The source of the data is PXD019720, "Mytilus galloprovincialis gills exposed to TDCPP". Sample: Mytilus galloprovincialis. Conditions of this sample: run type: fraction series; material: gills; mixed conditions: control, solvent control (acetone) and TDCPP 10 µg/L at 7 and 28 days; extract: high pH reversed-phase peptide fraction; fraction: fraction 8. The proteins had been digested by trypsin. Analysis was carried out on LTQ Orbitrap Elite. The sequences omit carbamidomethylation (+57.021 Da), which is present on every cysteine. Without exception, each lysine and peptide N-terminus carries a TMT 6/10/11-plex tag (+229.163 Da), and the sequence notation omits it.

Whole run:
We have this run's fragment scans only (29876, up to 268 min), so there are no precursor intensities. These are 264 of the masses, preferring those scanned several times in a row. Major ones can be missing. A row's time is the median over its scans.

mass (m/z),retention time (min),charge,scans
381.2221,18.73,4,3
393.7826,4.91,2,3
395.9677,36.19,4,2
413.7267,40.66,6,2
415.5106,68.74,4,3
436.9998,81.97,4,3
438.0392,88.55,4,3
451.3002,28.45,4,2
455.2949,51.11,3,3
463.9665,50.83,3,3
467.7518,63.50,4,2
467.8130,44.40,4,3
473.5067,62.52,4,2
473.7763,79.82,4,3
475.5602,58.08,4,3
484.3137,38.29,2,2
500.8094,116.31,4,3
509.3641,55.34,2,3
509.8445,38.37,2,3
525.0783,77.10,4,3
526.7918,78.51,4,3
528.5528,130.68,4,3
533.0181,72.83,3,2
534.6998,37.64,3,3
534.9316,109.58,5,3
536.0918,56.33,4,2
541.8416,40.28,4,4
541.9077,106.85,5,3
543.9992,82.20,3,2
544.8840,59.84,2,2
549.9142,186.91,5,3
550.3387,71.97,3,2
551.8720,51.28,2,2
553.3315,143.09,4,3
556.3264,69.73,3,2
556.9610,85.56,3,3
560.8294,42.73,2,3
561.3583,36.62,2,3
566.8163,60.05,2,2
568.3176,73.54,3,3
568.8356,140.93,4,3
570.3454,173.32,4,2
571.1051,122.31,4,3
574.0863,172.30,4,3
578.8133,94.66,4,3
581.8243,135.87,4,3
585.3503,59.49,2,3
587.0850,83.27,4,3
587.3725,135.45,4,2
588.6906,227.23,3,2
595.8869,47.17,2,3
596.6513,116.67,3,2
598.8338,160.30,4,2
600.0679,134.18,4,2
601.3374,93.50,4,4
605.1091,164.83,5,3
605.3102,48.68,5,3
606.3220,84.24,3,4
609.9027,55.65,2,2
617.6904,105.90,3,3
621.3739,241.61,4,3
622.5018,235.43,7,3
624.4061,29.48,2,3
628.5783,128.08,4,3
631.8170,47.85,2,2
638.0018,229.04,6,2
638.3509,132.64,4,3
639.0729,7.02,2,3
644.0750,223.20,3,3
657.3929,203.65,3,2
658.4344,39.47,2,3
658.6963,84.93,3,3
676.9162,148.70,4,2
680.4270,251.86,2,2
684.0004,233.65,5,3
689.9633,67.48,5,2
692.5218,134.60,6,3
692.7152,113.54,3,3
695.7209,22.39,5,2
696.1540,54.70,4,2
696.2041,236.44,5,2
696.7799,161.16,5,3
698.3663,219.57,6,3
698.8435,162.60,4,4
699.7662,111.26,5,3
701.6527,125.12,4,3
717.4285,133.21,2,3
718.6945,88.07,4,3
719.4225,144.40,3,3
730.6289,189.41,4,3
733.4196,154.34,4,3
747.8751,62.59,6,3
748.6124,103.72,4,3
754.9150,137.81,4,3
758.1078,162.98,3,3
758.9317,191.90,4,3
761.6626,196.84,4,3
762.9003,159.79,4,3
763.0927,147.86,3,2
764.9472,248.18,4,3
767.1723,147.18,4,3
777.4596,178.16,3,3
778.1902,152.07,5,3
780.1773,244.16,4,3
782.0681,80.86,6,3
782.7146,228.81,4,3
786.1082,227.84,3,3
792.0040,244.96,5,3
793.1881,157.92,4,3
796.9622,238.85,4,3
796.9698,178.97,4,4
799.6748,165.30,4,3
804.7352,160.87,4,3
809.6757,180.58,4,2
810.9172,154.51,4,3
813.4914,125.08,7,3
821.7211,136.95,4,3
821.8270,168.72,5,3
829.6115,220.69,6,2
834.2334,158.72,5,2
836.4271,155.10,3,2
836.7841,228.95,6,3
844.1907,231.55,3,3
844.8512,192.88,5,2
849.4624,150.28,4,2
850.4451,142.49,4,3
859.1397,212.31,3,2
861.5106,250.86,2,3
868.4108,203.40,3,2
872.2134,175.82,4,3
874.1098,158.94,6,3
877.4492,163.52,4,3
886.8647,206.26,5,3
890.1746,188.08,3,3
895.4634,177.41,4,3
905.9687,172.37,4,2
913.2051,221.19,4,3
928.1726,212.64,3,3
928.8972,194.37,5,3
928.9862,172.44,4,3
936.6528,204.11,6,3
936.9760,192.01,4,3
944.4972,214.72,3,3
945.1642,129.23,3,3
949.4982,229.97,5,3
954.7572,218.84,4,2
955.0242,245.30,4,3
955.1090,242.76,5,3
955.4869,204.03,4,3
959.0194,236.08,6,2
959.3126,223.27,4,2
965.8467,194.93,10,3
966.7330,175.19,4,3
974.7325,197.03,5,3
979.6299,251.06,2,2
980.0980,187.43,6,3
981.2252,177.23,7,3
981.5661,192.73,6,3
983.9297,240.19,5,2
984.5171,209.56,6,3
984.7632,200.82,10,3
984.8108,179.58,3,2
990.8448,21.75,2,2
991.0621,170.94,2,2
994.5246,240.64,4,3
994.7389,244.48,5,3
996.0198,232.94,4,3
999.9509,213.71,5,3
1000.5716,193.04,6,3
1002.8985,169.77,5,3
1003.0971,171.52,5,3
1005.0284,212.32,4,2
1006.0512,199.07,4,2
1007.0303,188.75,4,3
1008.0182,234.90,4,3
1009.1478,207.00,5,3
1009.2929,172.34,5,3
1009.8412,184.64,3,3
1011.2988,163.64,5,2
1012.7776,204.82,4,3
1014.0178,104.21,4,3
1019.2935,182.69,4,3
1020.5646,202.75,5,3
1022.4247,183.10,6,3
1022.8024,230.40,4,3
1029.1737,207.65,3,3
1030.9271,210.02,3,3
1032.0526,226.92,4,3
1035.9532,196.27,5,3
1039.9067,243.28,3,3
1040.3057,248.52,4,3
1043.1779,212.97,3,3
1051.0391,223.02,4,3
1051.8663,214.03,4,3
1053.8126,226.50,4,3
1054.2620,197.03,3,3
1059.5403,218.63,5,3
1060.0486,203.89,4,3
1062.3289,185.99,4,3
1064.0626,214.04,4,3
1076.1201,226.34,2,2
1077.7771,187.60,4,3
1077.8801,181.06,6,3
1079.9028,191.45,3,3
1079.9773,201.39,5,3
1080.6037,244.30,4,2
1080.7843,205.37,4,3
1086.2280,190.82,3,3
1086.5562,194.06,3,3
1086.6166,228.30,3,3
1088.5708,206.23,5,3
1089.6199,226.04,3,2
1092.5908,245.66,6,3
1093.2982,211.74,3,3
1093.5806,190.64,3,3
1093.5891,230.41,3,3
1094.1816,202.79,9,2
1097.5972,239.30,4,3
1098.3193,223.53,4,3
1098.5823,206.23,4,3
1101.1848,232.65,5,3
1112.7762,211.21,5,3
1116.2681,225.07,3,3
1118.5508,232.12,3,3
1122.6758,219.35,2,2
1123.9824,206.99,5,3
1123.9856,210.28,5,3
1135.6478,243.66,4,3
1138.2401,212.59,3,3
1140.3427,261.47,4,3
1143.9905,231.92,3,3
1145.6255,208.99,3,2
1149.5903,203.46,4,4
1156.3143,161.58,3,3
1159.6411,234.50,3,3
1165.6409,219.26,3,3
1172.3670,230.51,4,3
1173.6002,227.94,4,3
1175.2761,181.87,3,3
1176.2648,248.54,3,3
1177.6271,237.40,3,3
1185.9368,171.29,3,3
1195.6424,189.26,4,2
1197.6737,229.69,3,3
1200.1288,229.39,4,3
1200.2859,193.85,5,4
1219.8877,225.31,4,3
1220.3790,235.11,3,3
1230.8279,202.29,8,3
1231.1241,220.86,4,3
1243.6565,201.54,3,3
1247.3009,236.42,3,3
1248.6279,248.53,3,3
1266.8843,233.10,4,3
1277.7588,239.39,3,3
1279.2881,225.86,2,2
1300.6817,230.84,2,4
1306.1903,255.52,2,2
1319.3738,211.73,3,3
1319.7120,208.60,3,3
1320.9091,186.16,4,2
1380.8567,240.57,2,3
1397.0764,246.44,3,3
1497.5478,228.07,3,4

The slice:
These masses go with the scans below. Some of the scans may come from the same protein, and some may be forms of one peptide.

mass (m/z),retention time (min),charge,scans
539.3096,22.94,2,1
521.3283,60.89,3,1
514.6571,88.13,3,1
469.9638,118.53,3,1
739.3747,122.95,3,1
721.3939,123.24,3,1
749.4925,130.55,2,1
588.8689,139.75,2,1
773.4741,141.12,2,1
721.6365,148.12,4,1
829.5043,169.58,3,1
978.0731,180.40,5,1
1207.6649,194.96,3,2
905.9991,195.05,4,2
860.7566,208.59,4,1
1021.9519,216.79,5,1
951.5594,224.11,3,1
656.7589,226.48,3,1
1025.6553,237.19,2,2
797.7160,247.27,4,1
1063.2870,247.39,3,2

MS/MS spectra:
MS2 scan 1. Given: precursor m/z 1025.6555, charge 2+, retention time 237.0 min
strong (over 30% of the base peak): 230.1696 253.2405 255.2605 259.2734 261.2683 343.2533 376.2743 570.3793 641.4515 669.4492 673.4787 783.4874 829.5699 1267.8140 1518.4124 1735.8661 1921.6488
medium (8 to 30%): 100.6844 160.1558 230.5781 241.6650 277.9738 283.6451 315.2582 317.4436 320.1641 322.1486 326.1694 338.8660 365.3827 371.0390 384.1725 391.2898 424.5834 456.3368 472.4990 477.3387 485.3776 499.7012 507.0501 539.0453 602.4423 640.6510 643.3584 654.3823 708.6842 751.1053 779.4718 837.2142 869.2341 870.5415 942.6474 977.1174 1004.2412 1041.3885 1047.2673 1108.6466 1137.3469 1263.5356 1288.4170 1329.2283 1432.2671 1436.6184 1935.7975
Peak annotations: y1 (376.2743), y3 (602.4423), y4 (673.4787), y6 (829.5699), y7 (942.6474), y10 (1267.8140), b1 (343.2533), b2 (456.3368), b3 (570.3793), b4 (669.4492), b5 (783.4874), b8 (1108.6466), a1 (315.2582), a4 (641.4515), internal PLD (326.1694), cleaved tag (230.1696)
Peptide call: LLNVNPLDLGVALIK 0.99
Source protein: Myosin III (MGAL_10B073087, A0A8B6BZR5)

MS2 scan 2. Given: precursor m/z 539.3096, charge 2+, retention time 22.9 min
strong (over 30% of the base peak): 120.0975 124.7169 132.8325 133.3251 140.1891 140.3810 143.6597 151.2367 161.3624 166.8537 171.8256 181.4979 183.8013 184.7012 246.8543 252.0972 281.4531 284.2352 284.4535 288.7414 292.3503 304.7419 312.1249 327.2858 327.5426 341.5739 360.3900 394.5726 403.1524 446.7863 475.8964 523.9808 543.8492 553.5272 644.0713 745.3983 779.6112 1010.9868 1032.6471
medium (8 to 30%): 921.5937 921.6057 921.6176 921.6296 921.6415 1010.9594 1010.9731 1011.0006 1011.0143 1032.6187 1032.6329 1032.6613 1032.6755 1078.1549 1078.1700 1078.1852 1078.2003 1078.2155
Peak annotations: none
Peptide call: none found

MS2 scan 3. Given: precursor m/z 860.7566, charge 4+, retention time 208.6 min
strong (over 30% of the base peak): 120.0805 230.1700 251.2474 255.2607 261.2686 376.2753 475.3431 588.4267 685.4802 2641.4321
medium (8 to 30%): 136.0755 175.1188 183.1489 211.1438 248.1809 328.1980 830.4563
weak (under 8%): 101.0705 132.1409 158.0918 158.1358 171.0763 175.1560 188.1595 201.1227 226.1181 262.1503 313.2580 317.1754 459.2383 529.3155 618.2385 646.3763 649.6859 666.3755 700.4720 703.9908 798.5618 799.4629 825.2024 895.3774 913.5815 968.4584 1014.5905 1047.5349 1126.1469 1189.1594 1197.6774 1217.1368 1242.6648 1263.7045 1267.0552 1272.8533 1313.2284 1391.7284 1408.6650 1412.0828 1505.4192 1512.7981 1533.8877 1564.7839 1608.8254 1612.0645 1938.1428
Peak annotations: y1 (376.2753), y2 (475.3431), y3 (588.4267), y4 (685.4802), y5 (798.5618), y6 (913.5815), b2 (459.2383), b17 2+ (1263.7045), b18 (2641.4321), b3-NH3 (799.4629), internal PEFED (618.2385), immonium Q (101.0705), immonium F (120.0805), cleaved tag (230.1700)
Peptide call: NDKWQLLTRPLSLPEFEDLPLVK selected as M+1 0.90
Source protein: Transglutaminase-like domain-containing protein (MGAL_10B086807, A0A8B6H439)

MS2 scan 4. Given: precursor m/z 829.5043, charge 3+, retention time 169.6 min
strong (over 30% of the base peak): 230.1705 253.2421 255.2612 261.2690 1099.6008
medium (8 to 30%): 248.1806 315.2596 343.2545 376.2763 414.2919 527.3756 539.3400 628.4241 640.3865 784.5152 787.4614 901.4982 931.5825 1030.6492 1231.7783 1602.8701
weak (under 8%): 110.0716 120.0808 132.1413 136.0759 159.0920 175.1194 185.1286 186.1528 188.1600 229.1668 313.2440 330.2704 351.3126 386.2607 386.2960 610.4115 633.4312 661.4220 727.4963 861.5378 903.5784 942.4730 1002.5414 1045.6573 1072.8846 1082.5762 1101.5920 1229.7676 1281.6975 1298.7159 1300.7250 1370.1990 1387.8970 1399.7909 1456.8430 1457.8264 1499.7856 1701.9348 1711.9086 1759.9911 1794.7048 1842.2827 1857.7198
Peak annotations: y1 (376.2763), y2 (539.3400), y3 (640.3865), y4 (787.4614), y5 (901.4982), y6 (1002.5414), y7 (1099.6008), b1 (343.2545), b2 (414.2919), b3 (527.3756), b4 (628.4241), b5 (727.4963), b6 (784.5152), b7 (931.5825), b8 (1030.6492), b9 (1387.8970), y7-NH3 (1082.5762), b4-H2O (610.4115), a1 (315.2596), a2 (386.2960), internal GFVK (661.4220), immonium F (120.0808), immonium Y (136.0759), cleaved tag (230.1705)
Peptide call: IALTVGFVKPTNFTYK 0.99
Source protein: Transglutaminase-like domain-containing protein (MGAL_10B086807, A0A8B6H439)

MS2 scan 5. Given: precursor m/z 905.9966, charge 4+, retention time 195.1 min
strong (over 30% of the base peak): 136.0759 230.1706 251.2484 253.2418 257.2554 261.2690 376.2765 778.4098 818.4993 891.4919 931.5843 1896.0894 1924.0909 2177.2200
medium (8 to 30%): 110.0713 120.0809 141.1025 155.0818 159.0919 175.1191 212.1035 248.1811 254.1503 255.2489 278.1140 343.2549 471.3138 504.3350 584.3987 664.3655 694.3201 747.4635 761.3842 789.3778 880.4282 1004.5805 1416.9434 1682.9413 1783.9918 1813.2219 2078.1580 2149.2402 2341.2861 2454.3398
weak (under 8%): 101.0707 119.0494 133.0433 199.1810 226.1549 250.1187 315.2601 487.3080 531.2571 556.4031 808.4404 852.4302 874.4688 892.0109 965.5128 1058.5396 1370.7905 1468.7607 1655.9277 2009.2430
Peak annotations: y1 (376.2765), y2 (504.3350), y3 (664.3655), y4 (778.4098), y5 (891.4919), y6 (1004.5805), b1 (343.2549), b2 (471.3138), b3 (584.3987), b4 (747.4635), b5 (818.4993), b6 (931.5843), b10 (1370.7905), b13 (1682.9413), b15 (1924.0909), b17 (2078.1580), b18 (2177.2200), b20 (2454.3398), y2-NH3 (487.3080), y4-NH3 (761.3842), y5-NH3 (874.4688), a1 (315.2601), a3 (556.4031), a15 (1896.0894), a18 (2149.2402), internal PG (155.0818), internal YN-CO (250.1187), internal PGV (254.1503), internal YN (278.1140), internal PGVYN (531.2571), internal PGVYNY (694.3201), immonium Q (101.0707), immonium C(cam) (133.0433), immonium Y (136.0759), cleaved tag (230.1706)
Peptide call: LQLYAIPARDPSQQLPGVYNYLINCQK 0.99
Source protein: Transglutaminase-like domain-containing protein (MGAL_10B086807, A0A8B6H439)

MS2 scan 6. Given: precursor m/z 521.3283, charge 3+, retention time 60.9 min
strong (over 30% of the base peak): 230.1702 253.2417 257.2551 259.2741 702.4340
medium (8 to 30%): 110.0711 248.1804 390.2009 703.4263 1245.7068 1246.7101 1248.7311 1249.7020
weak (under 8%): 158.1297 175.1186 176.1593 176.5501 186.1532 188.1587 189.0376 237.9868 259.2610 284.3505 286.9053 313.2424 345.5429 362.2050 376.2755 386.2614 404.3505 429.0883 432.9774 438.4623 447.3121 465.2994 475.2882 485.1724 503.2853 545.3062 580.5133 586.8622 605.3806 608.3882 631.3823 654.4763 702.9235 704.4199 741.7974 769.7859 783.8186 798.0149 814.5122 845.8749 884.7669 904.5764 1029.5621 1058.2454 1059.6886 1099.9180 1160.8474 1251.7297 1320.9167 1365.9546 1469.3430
Peak annotations: y1 (376.2755), y2 (447.3121), y4 (605.3806), y5 (702.4340), y6 (1059.6886), b1 (390.2009), b2 (503.2853), a1 (362.2050), a2 (475.2882), cleaved tag (230.1702)
Peptide call: CIKPGTAK 0.99
Source protein: RING-type E3 ubiquitin transferase (MGAL_10B063918, A0A8B6CCB1)

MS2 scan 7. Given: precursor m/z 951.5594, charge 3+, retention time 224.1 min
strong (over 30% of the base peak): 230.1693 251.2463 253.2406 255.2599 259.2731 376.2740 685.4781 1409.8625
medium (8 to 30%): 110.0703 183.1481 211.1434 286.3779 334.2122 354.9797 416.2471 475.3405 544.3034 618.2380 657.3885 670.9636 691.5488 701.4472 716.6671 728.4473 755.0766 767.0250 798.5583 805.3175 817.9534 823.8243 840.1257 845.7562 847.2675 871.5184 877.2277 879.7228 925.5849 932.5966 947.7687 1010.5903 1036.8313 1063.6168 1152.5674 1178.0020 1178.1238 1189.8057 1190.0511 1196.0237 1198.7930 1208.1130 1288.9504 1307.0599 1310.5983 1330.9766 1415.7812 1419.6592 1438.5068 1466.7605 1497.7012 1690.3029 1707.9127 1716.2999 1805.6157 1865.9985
Peak annotations: y1 (376.2740), y2 (475.3405), y4 (685.4781), y5 (798.5583), y10 (1415.7812), b1 (416.2471), b2 (544.3034), b3 (657.3885), b5 (871.5184), b6-NH3 (1010.5903), cleaved tag (230.1693)
Peptide call: WQLLTRPLSLPEFEDLPLVK 0.90
Source protein: Transglutaminase-like domain-containing protein (MGAL_10B086807, A0A8B6H439)

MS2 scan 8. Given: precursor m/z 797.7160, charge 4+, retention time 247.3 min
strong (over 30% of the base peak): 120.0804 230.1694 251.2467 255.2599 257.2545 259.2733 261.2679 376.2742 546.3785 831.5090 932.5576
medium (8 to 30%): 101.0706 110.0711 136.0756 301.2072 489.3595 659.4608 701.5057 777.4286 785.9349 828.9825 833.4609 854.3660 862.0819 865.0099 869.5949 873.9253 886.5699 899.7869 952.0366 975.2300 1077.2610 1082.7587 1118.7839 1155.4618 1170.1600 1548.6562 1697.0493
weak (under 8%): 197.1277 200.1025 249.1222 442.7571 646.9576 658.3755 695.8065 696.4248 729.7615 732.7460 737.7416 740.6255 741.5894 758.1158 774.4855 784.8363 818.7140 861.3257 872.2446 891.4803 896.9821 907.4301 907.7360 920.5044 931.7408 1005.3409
Peak annotations: y1 (376.2742), y2 (489.3595), y3 (546.3785), y4 (659.4608), y5 (774.4855), y6 (831.5090), y7 (932.5576), b1 (301.2072), b10 2+ (785.9349), b10-NH3 2+ (777.4286), b17-H2O 2+ (1170.1600), internal PKPGS (696.4248), immonium Q (101.0706), immonium F (120.0804), immonium Y (136.0756), cleaved tag (230.1694)
Peptide call: APKPGSYYFTIFAQLLTGDIGIK 0.90
Source protein: Transglutaminase-like domain-containing protein (MGAL_10B086807, A0A8B6H439)

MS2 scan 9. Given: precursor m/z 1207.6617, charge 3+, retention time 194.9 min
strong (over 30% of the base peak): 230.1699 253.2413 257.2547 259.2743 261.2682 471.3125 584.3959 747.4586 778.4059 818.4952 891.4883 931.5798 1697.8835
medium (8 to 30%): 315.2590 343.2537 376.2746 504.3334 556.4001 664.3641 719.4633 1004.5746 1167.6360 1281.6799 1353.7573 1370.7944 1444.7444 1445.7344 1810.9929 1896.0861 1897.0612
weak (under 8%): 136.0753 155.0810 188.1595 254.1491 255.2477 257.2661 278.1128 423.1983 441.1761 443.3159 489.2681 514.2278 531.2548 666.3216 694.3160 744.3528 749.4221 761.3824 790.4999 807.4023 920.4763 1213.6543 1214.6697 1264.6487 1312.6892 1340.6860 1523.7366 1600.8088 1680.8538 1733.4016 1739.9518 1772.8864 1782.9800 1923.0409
The same neutral mass as scan 5, in a different charge state and at about the same time. The peaks in common include that scan's b6, b10, y1, y2, y3, y4, y5 and y6.
Peak annotations: y1 (376.2746), y2 (504.3334), y3 (664.3641), y4 (778.4059), y5 (891.4883), y6 (1004.5746), y7 (1167.6360), y8 (1281.6799), y9 (1444.7444), y12 (1697.8835), b1 (343.2537), b2 (471.3125), b3 (584.3959), b4 (747.4586), b5 (818.4952), b6 (931.5798), b10 (1370.7944), b14 (1810.9929), y4-NH3 (761.3824), y8-NH3 (1264.6487), y12-NH3 (1680.8538), a1 (315.2590), a2 (443.3159), a3 (556.4001), a4 (719.4633), a5 (790.4999), internal PG (155.0810), internal PGV (254.1491), internal YN (278.1128), internal YNY (441.1761), internal PGVYN (531.2548), internal PGVYNY (694.3160), immonium Y (136.0753), cleaved tag (230.1699)
Peptide call: LQLYAIPARDPSQQLPGVYNYLINCQK 0.99
Source protein: Transglutaminase-like domain-containing protein (MGAL_10B086807, A0A8B6H439)

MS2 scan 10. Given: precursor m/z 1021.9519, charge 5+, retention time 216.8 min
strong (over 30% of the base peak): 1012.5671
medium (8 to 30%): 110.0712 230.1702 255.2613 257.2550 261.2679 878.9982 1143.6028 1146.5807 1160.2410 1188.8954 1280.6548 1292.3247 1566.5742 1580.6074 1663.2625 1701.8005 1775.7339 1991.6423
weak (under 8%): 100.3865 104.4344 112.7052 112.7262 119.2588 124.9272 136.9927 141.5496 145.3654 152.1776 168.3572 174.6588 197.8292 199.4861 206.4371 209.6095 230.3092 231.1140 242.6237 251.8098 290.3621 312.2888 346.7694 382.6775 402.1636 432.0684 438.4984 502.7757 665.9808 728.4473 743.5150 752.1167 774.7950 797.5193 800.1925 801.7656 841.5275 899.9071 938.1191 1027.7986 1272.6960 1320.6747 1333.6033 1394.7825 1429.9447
Peak annotations: y7 (1012.5671), y8 (1143.6028), y9 (1280.6548), b5 (728.4473), b6 (841.5275), immonium H (110.0712), cleaved tag (230.1702)
Peptide call: VTANLIGVEDEKEHPDLVFTQTQGSIVSFVIHMPATGFYK 0.60 / another sequence or form 0.40
Source protein: Transglutaminase-like domain-containing protein (MGAL_10B086807, A0A8B6H439), if the peptide is right

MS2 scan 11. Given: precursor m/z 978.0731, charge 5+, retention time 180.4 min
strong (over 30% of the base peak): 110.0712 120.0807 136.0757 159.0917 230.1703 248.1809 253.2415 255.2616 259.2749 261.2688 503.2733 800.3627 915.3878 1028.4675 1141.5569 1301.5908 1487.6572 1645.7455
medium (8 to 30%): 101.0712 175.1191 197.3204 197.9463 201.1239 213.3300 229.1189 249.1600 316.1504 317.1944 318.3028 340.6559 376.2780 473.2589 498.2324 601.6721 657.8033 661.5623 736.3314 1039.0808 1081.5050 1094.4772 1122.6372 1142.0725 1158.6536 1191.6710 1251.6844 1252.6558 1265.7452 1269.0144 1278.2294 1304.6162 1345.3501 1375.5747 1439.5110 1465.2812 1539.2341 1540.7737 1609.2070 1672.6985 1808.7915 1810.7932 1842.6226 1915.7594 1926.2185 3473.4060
Peak annotations: y1 (175.1191), y3 (317.1944), y4 (503.2733), y6 (800.3627), y7 (915.3878), y8 (1028.4675), y9 (1141.5569), y10 (1301.5908), y11 (1487.6572), y13 (1645.7455), y14 (1808.7915), b3 (473.2589), internal ID-CO (201.1239), internal ID (229.1189), internal PGTNQ (498.2324), immonium Q (101.0712), immonium H (110.0712), immonium F (120.0807), immonium Y (136.0757), immonium W (159.0917), cleaved tag (230.1703)
Peptide call: GADYKPGQSFTPGTNQHSWNAVYIYGTWCLIDCHWAAR 0.90
Source protein: Transglutaminase-like domain-containing protein (MGAL_10B086807, A0A8B6H439)

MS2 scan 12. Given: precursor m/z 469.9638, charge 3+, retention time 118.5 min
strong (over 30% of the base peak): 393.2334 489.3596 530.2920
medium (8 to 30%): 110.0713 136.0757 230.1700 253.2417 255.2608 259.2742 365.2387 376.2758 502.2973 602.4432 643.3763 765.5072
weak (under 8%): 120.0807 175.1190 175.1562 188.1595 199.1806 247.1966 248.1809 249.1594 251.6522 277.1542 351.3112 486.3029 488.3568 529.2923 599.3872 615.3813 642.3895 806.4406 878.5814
Peak annotations: y1 (376.2758), y2 (489.3596), y3 (602.4432), y4 (765.5072), b1 (393.2334), b2 (530.2920), b3 (643.3763), b4 (806.4406), a1 (365.2387), a2 (502.2973), a3 (615.3813), internal IY-CO (249.1594), internal IY (277.1542), immonium H (110.0713), immonium Y (136.0757), cleaved tag (230.1700)
Peptide call: YHIYLLK 0.99
Source protein: aspartate transaminase (MGAL_10B042773, A0A8B6GLQ5)

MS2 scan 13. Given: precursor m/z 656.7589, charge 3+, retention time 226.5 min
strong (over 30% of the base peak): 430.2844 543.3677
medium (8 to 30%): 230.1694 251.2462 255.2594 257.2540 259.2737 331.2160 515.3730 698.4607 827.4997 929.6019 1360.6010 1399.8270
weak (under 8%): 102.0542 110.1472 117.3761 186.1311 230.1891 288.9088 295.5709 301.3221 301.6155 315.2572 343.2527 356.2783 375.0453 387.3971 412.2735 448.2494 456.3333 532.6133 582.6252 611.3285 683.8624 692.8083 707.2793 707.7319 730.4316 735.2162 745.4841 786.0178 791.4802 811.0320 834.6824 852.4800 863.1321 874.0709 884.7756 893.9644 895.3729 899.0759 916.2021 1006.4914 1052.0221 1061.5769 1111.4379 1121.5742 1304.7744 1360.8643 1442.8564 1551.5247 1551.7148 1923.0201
Peak annotations: y4 (745.4841), y6 (929.6019), y10 (1399.8270), b1 (343.2527), b2 (456.3333), b4 (698.4607), b5 (827.4997), a1 (315.2572), immonium E (102.0542), cleaved tag (230.1694)
Peptide call: LLLEELVAIVNKR 0.90
Source protein: BMERB domain-containing protein (MGAL_10B042183, A0A8B6FM16)

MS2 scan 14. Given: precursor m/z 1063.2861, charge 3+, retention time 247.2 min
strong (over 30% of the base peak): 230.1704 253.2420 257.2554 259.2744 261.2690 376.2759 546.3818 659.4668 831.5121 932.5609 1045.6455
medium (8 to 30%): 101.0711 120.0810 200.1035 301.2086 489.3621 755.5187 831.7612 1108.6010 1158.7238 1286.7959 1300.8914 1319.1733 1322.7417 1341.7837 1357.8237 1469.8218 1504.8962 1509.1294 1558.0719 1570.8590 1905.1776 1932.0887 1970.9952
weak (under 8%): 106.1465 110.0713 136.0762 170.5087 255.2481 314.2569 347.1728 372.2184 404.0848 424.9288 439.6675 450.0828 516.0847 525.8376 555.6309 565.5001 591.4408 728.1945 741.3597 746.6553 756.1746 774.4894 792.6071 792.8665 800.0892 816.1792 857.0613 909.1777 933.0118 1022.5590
Same neutral mass as scan 8, at another charge and at about the same time. Recurring here: scan 8's b1, y1, y2, y3, y4, y5, y6 and y7.
Peak annotations: y1 (376.2759), y2 (489.3621), y3 (546.3818), y4 (659.4668), y5 (774.4894), y6 (831.5121), y7 (932.5609), y8 (1045.6455), y9 (1158.7238), y10 (1286.7959), y11 (1357.8237), y12 (1504.8962), b1 (301.2086), b3 (755.5187), b8 (1322.7417), b9 (1469.8218), b10 (1570.8590), internal AQ (200.1035), internal FAQ (347.1728), immonium Q (101.0711), immonium F (120.0810), immonium Y (136.0762), cleaved tag (230.1704)
Peptide call: APKPGSYYFTIFAQLLTGDIGIK 0.99
Source protein: Transglutaminase-like domain-containing protein (MGAL_10B086807, A0A8B6H439)

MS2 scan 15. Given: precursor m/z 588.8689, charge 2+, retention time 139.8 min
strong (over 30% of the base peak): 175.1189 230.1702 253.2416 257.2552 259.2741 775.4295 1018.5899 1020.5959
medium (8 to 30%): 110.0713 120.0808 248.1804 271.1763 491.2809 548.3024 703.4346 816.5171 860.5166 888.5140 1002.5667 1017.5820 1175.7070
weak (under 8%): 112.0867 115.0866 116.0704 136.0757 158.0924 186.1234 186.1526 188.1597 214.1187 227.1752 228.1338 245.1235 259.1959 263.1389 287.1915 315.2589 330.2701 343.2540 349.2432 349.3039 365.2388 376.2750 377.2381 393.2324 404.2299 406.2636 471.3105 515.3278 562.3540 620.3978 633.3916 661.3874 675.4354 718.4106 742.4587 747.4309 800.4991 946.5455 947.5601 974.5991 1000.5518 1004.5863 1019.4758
Peak annotations: y1 (175.1189), y7 (800.4991), b1 (377.2381), b2 (491.2809), b4 (703.4346), b5 (816.5171), y1-NH3 (158.0924), y2-NH3 (245.1235), a1 (349.2432), a3 (562.3540), a4 (675.4354), immonium R-NH3 (112.0867), immonium F (120.0808), cleaved tag (230.1702)
Peptide call: FNVILVSR 0.90
Source protein: Annexin (MGAL_10B048093, A0A8B6F861)

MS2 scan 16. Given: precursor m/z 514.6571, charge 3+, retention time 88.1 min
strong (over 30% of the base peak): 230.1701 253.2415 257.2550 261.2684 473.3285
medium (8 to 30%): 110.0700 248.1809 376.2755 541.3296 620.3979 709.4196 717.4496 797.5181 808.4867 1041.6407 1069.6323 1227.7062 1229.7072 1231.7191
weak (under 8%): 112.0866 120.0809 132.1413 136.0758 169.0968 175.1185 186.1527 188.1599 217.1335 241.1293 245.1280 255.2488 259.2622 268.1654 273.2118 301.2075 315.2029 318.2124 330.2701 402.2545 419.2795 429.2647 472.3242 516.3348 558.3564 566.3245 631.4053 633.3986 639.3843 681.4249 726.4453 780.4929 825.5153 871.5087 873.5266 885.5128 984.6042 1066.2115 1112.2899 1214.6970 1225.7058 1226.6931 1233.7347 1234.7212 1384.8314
Peak annotations: y1 (376.2755), y2 (473.3285), y3 (620.3979), y4 (717.4496), y7 (984.6042), b1 (301.2075), b2 (402.2545), b3 (558.3564), b5 (726.4453), b6 (825.5153), b8 (1069.6323), b3-NH3 (541.3296), b5-NH3 (709.4196), b6-NH3 (808.4867), a1 (273.2118), a6 (797.5181), a8 (1041.6407), internal PAV (268.1654), immonium R-NH3 (112.0866), immonium F (120.0809), cleaved tag (230.1701)
Peptide call: ATRPAVPFPK 0.99
Source protein: Transglutaminase-like domain-containing protein (MGAL_10B086807, A0A8B6H439)

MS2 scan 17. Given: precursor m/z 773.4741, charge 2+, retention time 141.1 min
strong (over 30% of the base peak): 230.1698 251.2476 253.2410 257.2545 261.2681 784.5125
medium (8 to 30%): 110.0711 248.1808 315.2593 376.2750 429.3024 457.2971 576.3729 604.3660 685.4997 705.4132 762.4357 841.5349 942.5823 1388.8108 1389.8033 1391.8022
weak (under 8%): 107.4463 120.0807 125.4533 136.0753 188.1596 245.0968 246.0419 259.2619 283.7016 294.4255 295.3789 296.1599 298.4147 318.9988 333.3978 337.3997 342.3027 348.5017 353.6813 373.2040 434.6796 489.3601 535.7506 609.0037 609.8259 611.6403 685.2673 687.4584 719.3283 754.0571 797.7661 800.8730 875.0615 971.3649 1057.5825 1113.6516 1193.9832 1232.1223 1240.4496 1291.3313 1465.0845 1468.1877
Peak annotations: y1 (376.2750), y2 (489.3601), y4 (687.4584), y5 (784.5125), y6 (841.5349), y7 (942.5823), b2 (457.2971), b3 (604.3660), b4 (705.4132), b5 (762.4357), b8 (1057.5825), a1 (315.2593), a2 (429.3024), a3 (576.3729), internal PPT (296.1599), immonium F (120.0807), cleaved tag (230.1698)
Peptide call: LNFTGPPTIK 0.99
Source protein: Serine/threonine-protein phosphatase 2A regulatory subunit B (MGAL_10B068260, A0A8B6EUJ4)

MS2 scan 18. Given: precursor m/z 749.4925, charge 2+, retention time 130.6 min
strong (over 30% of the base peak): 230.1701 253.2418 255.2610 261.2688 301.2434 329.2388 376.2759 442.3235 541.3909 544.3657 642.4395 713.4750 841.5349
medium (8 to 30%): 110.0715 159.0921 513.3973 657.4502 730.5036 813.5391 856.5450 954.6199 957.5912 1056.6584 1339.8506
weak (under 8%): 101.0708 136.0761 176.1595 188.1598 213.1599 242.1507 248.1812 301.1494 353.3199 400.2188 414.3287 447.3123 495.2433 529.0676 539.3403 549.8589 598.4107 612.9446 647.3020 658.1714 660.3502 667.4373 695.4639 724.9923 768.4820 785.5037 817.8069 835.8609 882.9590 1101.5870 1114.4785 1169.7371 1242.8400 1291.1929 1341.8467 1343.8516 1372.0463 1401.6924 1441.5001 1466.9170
Peak annotations: y1 (376.2759), y2 (447.3123), y3 (544.3657), y4 (657.4502), y5 (785.5037), y6 (856.5450), y7 (957.5912), y8 (1056.6584), y9 (1169.7371), b1 (329.2388), b2 (442.3235), b3 (541.3909), b4 (642.4395), b5 (713.4750), b6 (841.5349), b7 (954.6199), y5-NH3 (768.4820), b5-H2O (695.4639), a1 (301.2434), a2 (414.3287), a3 (513.3973), a6 (813.5391), internal LV (213.1599), internal QL (242.1507), internal TAQ (301.1494), internal VTAQ (400.2188), immonium Q (101.0708), cleaved tag (230.1701)
Peptide call: VLVTAQLPAK 0.99
Source protein: Transglutaminase-like domain-containing protein (MGAL_10B086807, A0A8B6H439)

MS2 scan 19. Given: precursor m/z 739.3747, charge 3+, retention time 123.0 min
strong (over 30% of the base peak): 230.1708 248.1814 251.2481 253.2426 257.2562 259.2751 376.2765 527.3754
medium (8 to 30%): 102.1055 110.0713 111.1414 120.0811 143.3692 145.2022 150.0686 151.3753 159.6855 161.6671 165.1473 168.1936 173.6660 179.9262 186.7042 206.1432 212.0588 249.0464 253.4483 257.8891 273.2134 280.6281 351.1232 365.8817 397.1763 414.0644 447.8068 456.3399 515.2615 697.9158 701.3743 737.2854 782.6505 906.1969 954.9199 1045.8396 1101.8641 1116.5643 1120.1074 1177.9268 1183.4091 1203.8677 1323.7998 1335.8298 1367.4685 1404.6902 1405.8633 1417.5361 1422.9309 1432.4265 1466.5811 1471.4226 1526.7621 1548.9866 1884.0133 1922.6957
Peak annotations: none
Peptide call: unassigned

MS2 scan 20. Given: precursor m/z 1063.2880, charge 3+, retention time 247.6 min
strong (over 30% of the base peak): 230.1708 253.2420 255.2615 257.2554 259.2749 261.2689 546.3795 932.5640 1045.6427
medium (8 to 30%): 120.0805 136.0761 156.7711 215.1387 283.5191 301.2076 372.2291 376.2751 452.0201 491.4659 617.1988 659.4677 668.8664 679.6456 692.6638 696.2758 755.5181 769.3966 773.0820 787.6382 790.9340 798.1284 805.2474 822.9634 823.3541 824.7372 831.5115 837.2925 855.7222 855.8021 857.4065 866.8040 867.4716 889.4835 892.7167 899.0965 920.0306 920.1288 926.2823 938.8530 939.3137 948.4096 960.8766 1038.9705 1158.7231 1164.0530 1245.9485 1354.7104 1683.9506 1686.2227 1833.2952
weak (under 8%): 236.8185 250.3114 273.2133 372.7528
The same precursor as scan 14 and at about the same time. The peaks in common include that scan's b3, y1, y3, y4, y6, y7, y8 and y9.
Peak annotations: y1 (376.2751), y3 (546.3795), y4 (659.4677), y6 (831.5115), y7 (932.5640), y8 (1045.6427), y9 (1158.7231), b1 (301.2076), b3 (755.5181), b11 (1683.9506), a1 (273.2133), immonium F (120.0805), immonium Y (136.0761), cleaved tag (230.1708)
Peptide call: APKPGSYYFTIFAQLLTGDIGIK 0.90
Source protein: Transglutaminase-like domain-containing protein (MGAL_10B086807, A0A8B6H439)

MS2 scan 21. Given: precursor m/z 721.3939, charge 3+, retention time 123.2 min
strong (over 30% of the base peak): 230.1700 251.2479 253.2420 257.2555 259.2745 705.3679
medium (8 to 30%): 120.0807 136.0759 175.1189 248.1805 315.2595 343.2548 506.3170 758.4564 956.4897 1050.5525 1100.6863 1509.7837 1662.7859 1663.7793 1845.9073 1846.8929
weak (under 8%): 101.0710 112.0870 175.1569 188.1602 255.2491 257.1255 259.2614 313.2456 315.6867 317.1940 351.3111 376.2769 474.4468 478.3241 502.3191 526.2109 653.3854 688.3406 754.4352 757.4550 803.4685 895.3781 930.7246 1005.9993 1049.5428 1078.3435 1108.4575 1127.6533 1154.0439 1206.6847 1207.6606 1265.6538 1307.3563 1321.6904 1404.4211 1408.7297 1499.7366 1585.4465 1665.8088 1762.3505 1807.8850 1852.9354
Peak annotations: y1 (175.1189), y6 (705.3679), y9 (1206.6847), y10 (1321.6904), y11 (1408.7297), y12 (1509.7837), b1 (343.2548), b2 (506.3170), b3 (653.3854), b4 (754.4352), b6 (956.4897), y6-NH3 (688.3406), a1 (315.2595), a2 (478.3241), internal GSK (502.3191), immonium Q (101.0710), immonium R-NH3 (112.0870), immonium F (120.0807), immonium Y (136.0759), cleaved tag (230.1700)
Peptide call: LYFTSDGSKPSAFQR 0.99
Source protein: Annexin (MGAL_10B048093, A0A8B6F861)

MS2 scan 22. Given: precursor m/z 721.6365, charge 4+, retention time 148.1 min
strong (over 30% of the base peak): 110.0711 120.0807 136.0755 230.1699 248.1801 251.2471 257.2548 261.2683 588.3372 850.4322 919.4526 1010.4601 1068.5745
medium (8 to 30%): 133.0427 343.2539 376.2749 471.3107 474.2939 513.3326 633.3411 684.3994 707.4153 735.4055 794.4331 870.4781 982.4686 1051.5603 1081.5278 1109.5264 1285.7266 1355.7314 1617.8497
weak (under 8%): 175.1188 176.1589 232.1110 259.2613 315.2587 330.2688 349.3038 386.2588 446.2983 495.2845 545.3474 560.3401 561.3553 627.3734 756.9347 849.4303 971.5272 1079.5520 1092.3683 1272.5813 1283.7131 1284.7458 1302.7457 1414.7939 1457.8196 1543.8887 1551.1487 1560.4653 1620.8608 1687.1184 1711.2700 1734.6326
Peak annotations: y1 (376.2749), y2 (513.3326), y3 (627.3734), y4 (684.3994), y5 (870.4781), y6 (971.5272), y7 (1068.5745), y9 2+ (756.9347), b1 (343.2539), b2 (474.2939), b3 (588.3372), b4 (735.4055), b5 (850.4322), b6 (1010.4601), b7 (1109.5264), b8 (1272.5813), y7-NH3 (1051.5603), a1 (315.2587), a2 (446.2983), a3 (560.3401), a6 (982.4686), a7 (1081.5278), immonium H (110.0711), immonium F (120.0807), immonium C(cam) (133.0427), immonium Y (136.0755), cleaved tag (230.1699)
Peptide call: LMNFDCVYVSKPTWGNHK 0.99
Source protein: aspartate transaminase (MGAL_10B042773, A0A8B6GLQ5)

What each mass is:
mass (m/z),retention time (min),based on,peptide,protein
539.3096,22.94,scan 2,unassigned,-
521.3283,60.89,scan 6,CIKPGTAK,RING-type E3 ubiquitin transferase (A0A8B6CCB1)
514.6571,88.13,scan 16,ATRPAVPFPK,Transglutaminase-like domain-containing protein (A0A8B6H439)
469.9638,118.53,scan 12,YHIYLLK,aspartate transaminase (A0A8B6GLQ5)
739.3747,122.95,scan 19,unassigned,-
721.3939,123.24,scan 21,LYFTSDGSKPSAFQR,Annexin (A0A8B6F861)
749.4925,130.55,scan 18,VLVTAQLPAK,Transglutaminase-like domain-containing protein (A0A8B6H439)
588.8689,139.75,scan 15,FNVILVSR,Annexin (A0A8B6F861)
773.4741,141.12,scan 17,LNFTGPPTIK,Serine/threonine-protein phosphatase 2A regulatory subunit B (A0A8B6EUJ4)
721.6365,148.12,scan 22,LMNFDCVYVSKPTWGNHK,aspartate transaminase (A0A8B6GLQ5)
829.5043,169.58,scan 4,IALTVGFVKPTNFTYK,Transglutaminase-like domain-containing protein (A0A8B6H439)
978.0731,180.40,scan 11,GADYKPGQSFTPGTNQHSWNAVYIYGTWCLIDCHWAAR,Transglutaminase-like domain-containing protein (A0A8B6H439)
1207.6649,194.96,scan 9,LQLYAIPARDPSQQLPGVYNYLINCQK,Transglutaminase-like domain-containing protein (A0A8B6H439)
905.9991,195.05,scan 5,LQLYAIPARDPSQQLPGVYNYLINCQK,Transglutaminase-like domain-containing protein (A0A8B6H439)
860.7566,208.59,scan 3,NDKWQLLTRPLSLPEFEDLPLVK selected as M+1,Transglutaminase-like domain-containing protein (A0A8B6H439)
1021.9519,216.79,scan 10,VTANLIGVEDEKEHPDLVFTQTQGSIVSFVIHMPATGFYK (uncertain),"Transglutaminase-like domain-containing protein (A0A8B6H439), if the peptide is right"
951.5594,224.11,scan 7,WQLLTRPLSLPEFEDLPLVK,Transglutaminase-like domain-containing protein (A0A8B6H439)
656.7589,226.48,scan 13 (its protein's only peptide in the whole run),LLLEELVAIVNKR,BMERB domain-containing protein (A0A8B6FM16) (rests on one peptide)
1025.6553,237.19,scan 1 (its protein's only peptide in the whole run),LLNVNPLDLGVALIK,Myosin III (A0A8B6BZR5) (rests on one peptide)
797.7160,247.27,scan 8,APKPGSYYFTIFAQLLTGDIGIK,Transglutaminase-like domain-containing protein (A0A8B6H439)
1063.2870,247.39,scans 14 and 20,APKPGSYYFTIFAQLLTGDIGIK,Transglutaminase-like domain-containing protein (A0A8B6H439)

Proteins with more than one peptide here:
- Scans 3, 4, 5, 7, 8, 9, 11, 14, 16, 18 and 20: 8 peptides of Transglutaminase-like domain-containing protein (MGAL_10B086807, A0A8B6H439). These scans cover residues 218-240, 265-280, 315-337, 434-443, 751-788 and 1176-1212 of its 1306 residues. Scan 10 may belong here too.
- Scans 12 and 22: 2 peptides of aspartate transaminase (MGAL_10B042773, A0A8B6GLQ5). These scans cover residues 121-138 and 371-377 of its 408 residues.
- Scans 15 and 21: 2 peptides of Annexin (MGAL_10B048093, A0A8B6F861). These scans cover residues 44-58 and 617-624 of its 1108 residues.